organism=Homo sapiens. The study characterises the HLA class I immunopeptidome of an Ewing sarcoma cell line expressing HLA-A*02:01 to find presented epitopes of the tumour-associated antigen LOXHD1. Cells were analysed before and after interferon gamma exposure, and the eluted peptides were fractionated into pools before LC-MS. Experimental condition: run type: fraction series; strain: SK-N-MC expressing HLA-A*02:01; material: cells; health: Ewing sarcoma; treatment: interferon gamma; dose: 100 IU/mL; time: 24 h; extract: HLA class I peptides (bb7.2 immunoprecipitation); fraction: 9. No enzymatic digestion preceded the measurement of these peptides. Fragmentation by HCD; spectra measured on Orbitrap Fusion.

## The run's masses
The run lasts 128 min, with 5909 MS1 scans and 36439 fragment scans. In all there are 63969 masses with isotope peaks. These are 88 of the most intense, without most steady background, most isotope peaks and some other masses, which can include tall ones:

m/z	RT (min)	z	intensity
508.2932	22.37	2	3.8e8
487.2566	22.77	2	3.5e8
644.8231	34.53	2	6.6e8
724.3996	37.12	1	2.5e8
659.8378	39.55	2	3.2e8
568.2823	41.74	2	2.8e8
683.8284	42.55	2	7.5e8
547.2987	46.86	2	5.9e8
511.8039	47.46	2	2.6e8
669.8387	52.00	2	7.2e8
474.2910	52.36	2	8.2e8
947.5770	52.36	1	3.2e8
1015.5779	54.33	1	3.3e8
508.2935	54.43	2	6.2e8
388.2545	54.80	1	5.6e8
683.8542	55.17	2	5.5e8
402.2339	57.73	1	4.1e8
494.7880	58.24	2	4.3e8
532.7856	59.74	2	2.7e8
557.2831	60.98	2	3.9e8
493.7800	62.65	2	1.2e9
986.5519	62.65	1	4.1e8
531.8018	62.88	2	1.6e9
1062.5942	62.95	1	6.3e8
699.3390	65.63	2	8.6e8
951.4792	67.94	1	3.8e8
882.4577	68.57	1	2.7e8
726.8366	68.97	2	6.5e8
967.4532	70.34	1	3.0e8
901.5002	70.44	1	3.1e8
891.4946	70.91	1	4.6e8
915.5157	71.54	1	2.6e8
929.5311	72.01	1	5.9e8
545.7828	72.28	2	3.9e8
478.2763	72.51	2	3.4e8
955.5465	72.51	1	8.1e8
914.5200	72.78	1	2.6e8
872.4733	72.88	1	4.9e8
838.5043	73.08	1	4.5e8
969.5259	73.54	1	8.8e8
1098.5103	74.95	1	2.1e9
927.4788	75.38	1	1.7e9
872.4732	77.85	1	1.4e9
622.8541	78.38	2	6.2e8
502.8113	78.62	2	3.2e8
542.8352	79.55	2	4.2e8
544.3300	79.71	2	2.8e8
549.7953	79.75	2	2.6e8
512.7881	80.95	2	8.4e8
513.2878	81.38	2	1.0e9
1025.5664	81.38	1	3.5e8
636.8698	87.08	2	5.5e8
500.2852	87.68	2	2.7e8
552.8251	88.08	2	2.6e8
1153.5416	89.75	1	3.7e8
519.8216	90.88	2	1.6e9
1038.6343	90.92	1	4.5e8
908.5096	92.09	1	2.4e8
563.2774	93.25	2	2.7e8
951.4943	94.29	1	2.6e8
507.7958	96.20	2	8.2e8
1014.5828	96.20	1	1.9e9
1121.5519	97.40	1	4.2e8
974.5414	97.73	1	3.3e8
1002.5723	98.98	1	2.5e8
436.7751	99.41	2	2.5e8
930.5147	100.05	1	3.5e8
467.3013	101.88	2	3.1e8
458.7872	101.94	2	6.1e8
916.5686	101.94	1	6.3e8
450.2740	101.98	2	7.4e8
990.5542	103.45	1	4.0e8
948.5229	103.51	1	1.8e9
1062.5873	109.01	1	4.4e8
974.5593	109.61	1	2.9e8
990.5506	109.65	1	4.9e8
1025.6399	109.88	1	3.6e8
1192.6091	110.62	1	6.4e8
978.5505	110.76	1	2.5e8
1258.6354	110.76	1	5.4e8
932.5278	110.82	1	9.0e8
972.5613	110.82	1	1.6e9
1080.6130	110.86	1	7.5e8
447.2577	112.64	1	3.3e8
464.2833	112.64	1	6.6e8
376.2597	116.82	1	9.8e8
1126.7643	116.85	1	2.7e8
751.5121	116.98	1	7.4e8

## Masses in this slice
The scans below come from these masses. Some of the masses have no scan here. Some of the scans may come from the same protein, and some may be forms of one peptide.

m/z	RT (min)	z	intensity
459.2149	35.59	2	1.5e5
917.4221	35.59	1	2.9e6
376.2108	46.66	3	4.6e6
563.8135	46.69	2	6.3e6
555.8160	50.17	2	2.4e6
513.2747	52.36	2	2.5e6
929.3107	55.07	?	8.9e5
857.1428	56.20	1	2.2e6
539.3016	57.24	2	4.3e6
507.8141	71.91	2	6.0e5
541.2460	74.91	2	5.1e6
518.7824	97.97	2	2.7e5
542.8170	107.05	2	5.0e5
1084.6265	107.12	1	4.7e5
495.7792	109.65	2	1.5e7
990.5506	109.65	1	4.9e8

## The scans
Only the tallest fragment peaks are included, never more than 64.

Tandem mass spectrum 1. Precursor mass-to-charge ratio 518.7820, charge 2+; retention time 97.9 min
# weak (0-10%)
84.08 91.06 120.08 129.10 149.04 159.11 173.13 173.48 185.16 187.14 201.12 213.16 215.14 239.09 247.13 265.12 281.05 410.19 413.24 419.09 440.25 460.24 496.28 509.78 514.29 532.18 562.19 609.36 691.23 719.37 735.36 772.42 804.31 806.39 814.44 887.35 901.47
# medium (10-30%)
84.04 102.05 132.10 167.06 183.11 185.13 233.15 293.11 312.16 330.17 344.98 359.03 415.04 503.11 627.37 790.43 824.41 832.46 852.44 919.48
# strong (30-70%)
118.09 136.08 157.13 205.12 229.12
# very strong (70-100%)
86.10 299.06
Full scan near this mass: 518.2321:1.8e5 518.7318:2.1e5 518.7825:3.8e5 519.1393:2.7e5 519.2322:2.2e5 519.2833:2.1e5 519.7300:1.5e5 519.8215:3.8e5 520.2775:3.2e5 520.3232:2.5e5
Ion assignments:
84.04 Imm-E-18
86.10 Imm-L/I
102.05 Imm-E
118.09 y1
136.08 Imm-Y
157.13 a2
185.13 b2
187.14 int(TL-28)
215.14 int(TL)
229.12 y2-18
247.13 y2
265.12 int(YE-28)
293.11 int(YE)
312.16 int(LDT-18)
330.17 int(LDT)
410.19 y3
413.24 b4
496.28 b5-18
509.78 precursor-18(2+)
514.29 b5
609.36 b6-18
627.37 b6
772.42 b7-18
790.43 b7
852.44 y7
901.47 b8-18
919.48 b8
Potential peptides:
1. AILDTLYEV | 99%
From: Pleckstrin homology domain-containing family A member 8 (PLEKHA8, Q96JA3)

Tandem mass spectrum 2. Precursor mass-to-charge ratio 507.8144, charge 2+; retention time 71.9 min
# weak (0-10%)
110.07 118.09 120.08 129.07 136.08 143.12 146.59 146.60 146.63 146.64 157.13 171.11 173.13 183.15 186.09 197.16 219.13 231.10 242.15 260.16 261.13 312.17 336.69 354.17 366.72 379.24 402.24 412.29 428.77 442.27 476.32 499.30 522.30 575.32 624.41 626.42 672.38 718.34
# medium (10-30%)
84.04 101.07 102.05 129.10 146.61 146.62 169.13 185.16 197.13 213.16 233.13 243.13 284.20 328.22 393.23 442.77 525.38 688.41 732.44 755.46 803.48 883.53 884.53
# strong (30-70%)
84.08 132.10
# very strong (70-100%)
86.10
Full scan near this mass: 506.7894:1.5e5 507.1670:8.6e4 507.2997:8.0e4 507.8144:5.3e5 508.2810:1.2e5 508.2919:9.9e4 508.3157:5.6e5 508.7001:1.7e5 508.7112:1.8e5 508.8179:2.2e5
Ion assignments:
84.04 Imm-E-18
84.08 Imm-K-17
86.10 Imm-L/I
101.07 Imm-Q
102.05 Imm-E
132.10 y1
242.15 y2-18
243.13 y2-17
260.16 y2
284.20 int(LGL)
328.22 int(LLT)
412.29 b4
442.27 b8(2+)
499.30 precursor-17(2+)
525.38 b5
626.42 b6
755.46 b7
883.53 b8
Potential peptides:
1. KLGLLTEQL | 99%
From: Sperm-associated antigen 5 (SPAG5, Q96R06)

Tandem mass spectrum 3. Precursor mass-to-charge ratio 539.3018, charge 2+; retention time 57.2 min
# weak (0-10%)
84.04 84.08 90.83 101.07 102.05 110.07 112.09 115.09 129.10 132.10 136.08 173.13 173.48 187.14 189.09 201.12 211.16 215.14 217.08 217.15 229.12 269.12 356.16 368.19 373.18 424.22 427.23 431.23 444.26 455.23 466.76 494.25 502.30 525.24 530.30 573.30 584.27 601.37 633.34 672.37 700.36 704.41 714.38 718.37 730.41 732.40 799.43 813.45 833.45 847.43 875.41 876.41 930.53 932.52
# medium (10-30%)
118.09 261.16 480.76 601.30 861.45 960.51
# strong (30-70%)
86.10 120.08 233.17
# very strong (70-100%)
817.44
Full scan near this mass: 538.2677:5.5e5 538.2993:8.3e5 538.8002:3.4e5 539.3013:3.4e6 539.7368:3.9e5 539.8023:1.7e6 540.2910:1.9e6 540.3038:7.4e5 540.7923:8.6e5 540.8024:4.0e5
Ion assignments:
84.04 Imm-E-18
86.10 Imm-L/I
102.05 Imm-E
112.09 Imm-R-17
118.09 y1
120.08 Imm-F
173.13 int(IS-28)
189.09 int(SE-28)
201.12 int(IS)
217.08 int(SE)
217.15 y2
229.12 int(VE)
233.17 a2
261.16 b2
373.18 int(SER)
431.23 b7(2+)
480.76 b8(2+)
530.30 precursor-18(2+)
601.37 y5
633.34 b5
704.41 a6
730.41 y6
732.40 b6
799.43 y7-18
817.44 y7
833.45 a7
861.45 b7
930.53 y8
932.52 a8
960.51 b8
Potential peptides:
1. FISERVEVV | 99%
From: GPI-anchor transamidase component PIGU (PIGU, Q9H490)

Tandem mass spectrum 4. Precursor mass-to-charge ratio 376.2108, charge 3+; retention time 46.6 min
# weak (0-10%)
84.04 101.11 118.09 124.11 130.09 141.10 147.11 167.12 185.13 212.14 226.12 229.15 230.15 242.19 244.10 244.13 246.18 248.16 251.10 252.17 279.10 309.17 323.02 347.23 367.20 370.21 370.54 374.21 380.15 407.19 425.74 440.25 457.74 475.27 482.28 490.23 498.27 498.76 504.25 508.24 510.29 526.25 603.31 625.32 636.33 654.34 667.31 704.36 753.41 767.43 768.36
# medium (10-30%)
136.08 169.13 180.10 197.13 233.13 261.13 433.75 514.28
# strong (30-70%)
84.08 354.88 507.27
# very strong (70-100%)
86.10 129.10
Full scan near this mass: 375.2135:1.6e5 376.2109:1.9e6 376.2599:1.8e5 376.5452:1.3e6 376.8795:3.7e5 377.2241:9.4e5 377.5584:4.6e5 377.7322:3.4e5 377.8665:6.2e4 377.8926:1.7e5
Ion assignments:
84.08 Imm-K-17
86.10 Imm-L/I
101.11 Imm-K
118.09 y1
136.08 Imm-Y
197.13 b2-64
229.15 y2-17
233.13 a2
246.18 y2
261.13 b2
309.17 b5(2+)
347.23 y3
354.88 precursor-64(3+)
370.21 precursor-18(3+)
370.54 precursor-17(3+)
374.21 b3
380.15 int(DYT)
407.19 int(KDY)
433.75 y7(2+)
475.27 y8-64(2+)
498.27 y8-18(2+)
498.76 y8-17(2+)
504.25 int(M[+15.9949]LKD)
507.27 y8(2+)
508.24 int(KDYT)
510.29 y4
625.32 y5
753.41 y6
Potential peptides:
1. LM[+15.9949]LKDYTKV | 99%
From: Melanoma-associated antigen D1 (MAGED1, Q9Y5V3)

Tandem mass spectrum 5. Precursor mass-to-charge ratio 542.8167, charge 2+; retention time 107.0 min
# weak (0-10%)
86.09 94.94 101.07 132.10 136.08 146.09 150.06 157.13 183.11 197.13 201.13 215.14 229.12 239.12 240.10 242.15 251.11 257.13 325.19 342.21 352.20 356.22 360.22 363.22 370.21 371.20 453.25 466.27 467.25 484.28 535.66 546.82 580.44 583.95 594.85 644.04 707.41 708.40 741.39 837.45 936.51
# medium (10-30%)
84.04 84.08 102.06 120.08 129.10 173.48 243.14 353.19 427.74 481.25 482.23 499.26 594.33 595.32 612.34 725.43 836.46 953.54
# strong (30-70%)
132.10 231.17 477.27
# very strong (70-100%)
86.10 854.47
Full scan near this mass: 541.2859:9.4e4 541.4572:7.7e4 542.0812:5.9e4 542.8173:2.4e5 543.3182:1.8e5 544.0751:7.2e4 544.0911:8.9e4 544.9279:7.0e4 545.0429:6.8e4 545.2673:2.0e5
Ion assignments:
84.04 Imm-E-18
86.10 Imm-L/I
101.07 a1
102.06 Imm-E
132.10 y1
201.13 int(EV-28)
215.14 int(IE-28)
229.12 int(EV)
231.17 y2
239.12 b2-18
240.10 b2-17
242.15 int(QI)
243.14 int(IE)
257.13 b2
342.21 y3-18
352.20 b3-18
353.19 b3-17
356.22 int(IEL)
360.22 y3
370.21 b3
371.20 int(QIE)
481.25 b4-18
482.23 b4-17
484.28 int(QIEL)
499.26 b4
594.33 b5-18
595.32 b5-17
612.34 b5
707.41 b6-18
708.40 b6-17
725.43 b6
836.46 b7-18
837.45 b7-17
854.47 b7
936.51 b8-17
953.54 b8
Potential peptides:
1. QQIELLEVL | 99%
From: Phospholipid scramblase 1 (PLSCR1, O15162) (or a close relative)

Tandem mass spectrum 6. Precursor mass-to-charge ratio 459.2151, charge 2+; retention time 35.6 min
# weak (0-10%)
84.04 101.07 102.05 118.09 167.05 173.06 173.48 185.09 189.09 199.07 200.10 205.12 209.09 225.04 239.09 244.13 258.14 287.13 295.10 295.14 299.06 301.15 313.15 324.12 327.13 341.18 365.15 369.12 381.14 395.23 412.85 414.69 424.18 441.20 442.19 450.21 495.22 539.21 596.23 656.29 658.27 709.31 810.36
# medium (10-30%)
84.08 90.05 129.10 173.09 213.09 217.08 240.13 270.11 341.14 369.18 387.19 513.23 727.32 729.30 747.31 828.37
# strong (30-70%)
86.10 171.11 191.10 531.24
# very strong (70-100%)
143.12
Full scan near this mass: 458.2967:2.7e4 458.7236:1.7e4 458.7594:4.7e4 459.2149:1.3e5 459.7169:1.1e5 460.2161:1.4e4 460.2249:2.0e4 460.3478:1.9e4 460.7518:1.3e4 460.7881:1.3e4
Ion assignments:
84.04 Imm-E-18
86.10 Imm-L/I
90.05 y1
102.05 Imm-E
143.12 a2
171.11 b2
173.06 int(DG)
173.09 y2-18
185.09 int(PD-28)
189.09 int(SE-28)
191.10 y2
199.07 int(SE-18)
213.09 int(PD)
217.08 int(SE)
240.13 b3-18
244.13 y3-18
258.14 b3
270.11 int(PDG)
301.15 y4-18
341.14 int(PDGA)
369.18 b4-18
387.19 b4
442.19 int(PDGAT)
450.21 precursor-18(2+)
513.23 y6-18
531.24 y6
656.29 b7
709.31 b8-18
727.32 b8
729.30 y8-18
747.31 y8
810.36 b9-18
828.37 b9
Potential peptides:
1. GISEPDGATA | 95%
From: Melanoma-associated antigen D1 (MAGED1, Q9Y5V3)

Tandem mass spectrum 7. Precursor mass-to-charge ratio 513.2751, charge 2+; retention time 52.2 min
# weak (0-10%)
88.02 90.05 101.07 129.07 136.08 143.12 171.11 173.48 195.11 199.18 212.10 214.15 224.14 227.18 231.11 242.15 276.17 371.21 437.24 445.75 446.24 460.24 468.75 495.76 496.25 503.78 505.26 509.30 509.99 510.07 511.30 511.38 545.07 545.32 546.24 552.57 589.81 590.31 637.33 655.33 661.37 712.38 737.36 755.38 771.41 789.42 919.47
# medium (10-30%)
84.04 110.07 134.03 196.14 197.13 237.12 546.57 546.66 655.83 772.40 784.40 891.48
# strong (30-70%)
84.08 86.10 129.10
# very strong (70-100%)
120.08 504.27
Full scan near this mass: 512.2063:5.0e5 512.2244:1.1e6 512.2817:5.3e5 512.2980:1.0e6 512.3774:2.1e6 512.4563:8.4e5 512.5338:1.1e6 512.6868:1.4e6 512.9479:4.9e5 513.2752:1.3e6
Ion assignments:
84.04 Imm-Q-17
84.08 Imm-K-17
86.10 Imm-L/I
90.05 y1
101.07 a1
120.08 Imm-F
214.15 a2
224.14 b2-18
237.12 y2
242.15 b2
276.17 int(FK)
371.21 b3-18
460.24 b8-17(2+)
468.75 b8(2+)
504.27 precursor-18(2+)
637.33 y6
661.37 b6
771.41 b7-18
772.40 b7-17
784.40 y7
789.42 b7
919.47 b8-17
Potential peptides:
1. QLFKGSQFA | 99%
From: Mitochondrial import receptor subunit TOM7 homolog (TOMM7, Q9P0U1)

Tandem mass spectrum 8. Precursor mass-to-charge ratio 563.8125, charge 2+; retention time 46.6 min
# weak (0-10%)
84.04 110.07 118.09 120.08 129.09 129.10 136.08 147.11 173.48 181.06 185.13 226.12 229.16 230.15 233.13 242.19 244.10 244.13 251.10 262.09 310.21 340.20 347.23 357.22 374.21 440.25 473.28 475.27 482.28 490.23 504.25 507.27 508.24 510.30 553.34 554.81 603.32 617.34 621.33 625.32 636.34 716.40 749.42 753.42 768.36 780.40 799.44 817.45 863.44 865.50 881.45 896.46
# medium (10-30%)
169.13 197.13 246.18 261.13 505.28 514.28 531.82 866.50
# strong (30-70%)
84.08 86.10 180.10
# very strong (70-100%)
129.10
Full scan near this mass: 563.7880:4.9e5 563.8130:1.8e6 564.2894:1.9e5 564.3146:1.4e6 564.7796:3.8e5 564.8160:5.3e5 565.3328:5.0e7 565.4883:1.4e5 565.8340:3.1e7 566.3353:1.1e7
The same neutral mass as scan 4, in a different charge state and at about the same time. The peaks in common include that scan's b3, y1, y2, y3, y4, y5, y6 and y8(2+).
Ion assignments:
84.08 Imm-K-17
86.10 Imm-L/I
118.09 y1
136.08 Imm-Y
197.13 b2-64
229.16 y2-17
233.13 a2
246.18 y2
261.13 b2
310.21 b3-64
347.23 y3
357.22 int(LKD)
374.21 b3
475.27 y8-64(2+)
504.25 int(M[+15.9949]LKD)
505.28 b8(2+)
507.27 y8(2+)
508.24 int(KDYT)
510.30 y4
531.82 precursor-64(2+)
553.34 b5-64
554.81 precursor-18(2+)
617.34 b5
625.32 y5
716.40 b6-64
753.42 y6
780.40 b6
817.45 b7-64
863.44 b7-18
866.50 y7
881.45 b7
Potential peptides:
1. LM[+15.9949]LKDYTKV | 99%
From: Melanoma-associated antigen D1 (MAGED1, Q9Y5V3)

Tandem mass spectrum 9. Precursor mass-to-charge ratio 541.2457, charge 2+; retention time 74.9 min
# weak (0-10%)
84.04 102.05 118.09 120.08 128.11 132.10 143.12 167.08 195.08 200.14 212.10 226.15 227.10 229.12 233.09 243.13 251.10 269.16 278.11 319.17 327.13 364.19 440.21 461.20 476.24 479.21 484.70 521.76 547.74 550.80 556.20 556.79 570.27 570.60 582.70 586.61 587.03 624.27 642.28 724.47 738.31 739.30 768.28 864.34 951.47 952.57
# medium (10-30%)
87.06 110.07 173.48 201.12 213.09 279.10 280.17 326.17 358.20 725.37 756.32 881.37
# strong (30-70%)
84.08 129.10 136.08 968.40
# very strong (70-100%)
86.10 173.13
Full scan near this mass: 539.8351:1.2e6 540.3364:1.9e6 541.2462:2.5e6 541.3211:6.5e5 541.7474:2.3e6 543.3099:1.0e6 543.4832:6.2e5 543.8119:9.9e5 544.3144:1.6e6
Ion assignments: nothing assigned
Potential peptides: no peptide assigned

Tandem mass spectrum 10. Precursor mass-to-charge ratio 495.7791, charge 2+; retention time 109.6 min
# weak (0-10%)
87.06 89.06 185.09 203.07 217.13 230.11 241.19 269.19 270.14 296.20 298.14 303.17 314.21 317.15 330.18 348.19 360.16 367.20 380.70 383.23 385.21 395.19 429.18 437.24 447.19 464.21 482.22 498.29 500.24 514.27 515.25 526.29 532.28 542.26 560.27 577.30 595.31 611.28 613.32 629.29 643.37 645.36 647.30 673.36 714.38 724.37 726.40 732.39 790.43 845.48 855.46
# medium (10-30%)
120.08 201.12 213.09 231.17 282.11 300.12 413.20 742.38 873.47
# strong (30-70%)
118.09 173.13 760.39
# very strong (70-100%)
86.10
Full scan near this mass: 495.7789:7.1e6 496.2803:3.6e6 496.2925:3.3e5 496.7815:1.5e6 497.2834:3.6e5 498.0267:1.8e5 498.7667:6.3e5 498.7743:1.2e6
Ion assignments:
86.10 Imm-L/I
118.09 y1
120.08 Imm-F
173.13 a2
185.09 int(PD-28)
201.12 b2
203.07 int(DS)
213.09 int(PD)
231.17 y2
282.11 int(PDS-18)
296.20 int(SLI-18)
300.12 int(PDS)
314.21 int(SLI)
330.18 b3-18
348.19 b3
360.16 int(FPD)
413.20 int(PDSL)
447.19 int(FPDS)
526.29 int(PDSLI)
532.28 a5
542.26 b5-18
560.27 b5
629.29 b6-18
643.37 y6
647.30 b6
732.39 a7
742.38 b7-18
760.39 b7
790.43 y7
845.48 a8
855.46 b8-18
873.47 b8
Potential peptides:
1. SLFPDSLIV | 99%
From: Metalloreductase STEAP2 (STEAP2, Q8NFT2)

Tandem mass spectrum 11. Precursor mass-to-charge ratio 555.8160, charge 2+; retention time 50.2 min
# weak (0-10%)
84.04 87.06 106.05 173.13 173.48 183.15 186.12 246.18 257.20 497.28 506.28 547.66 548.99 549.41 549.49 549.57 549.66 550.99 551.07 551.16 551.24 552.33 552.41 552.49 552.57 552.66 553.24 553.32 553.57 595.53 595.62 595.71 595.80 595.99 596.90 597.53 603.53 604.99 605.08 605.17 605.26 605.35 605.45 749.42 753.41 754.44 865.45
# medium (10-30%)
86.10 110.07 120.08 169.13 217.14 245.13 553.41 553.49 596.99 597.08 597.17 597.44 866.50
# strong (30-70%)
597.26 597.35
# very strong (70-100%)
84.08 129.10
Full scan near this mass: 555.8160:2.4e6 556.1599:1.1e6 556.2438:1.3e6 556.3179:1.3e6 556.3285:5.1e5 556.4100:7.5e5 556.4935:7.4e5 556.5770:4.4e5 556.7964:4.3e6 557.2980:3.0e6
Against scan 8, the neutral mass is about 15.99 Da lighter. The peaks in common include that scan's y2, y6 and y7. Moved by the same mass, divided by the ion's charge: that scan's b2 to 245.13, b7 to 865.45, b8(2+) to 497.28.
Ion assignments:
84.08 Imm-K-17
86.10 Imm-L/I
217.14 a2
245.13 b2
246.18 y2
497.28 b8(2+)
753.41 y6
865.45 b7
866.50 y7
Potential peptides:
1. LMLKDYTKV | 90%
From: Melanoma-associated antigen D1 (MAGED1, Q9Y5V3)

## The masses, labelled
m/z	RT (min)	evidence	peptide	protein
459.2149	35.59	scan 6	GISEPDGATA	MAGED1
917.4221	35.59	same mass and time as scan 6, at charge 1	GISEPDGATA	MAGED1
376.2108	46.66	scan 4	LM[+15.9949]LKDYTKV	MAGED1
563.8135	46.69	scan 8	LM[+15.9949]LKDYTKV	MAGED1
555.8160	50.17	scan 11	LMLKDYTKV	MAGED1
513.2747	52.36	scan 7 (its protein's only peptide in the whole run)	QLFKGSQFA	TOMM7 (rests on one peptide)
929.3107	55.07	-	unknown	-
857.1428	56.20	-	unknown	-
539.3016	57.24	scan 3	FISERVEVV	PIGU
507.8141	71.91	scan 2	KLGLLTEQL	SPAG5
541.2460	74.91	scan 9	unknown	-
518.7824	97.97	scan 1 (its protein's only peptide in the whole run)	AILDTLYEV	PLEKHA8 (rests on one peptide)
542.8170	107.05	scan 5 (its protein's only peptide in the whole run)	QQIELLEVL	PLSCR1 (or a close relative) (rests on one peptide)
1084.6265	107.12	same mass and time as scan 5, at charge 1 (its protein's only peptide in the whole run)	QQIELLEVL	PLSCR1 (or a close relative) (rests on one peptide)
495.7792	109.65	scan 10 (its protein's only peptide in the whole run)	SLFPDSLIV	STEAP2 (rests on one peptide)
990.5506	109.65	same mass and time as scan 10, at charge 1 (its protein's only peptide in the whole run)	SLFPDSLIV	STEAP2 (rests on one peptide)

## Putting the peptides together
- Scans 4, 6, 8 and 11: 2 peptides of Melanoma-associated antigen D1 (MAGED1, Q9Y5V3). These scans cover residues 217-226 and 482-490 of its 778 residues.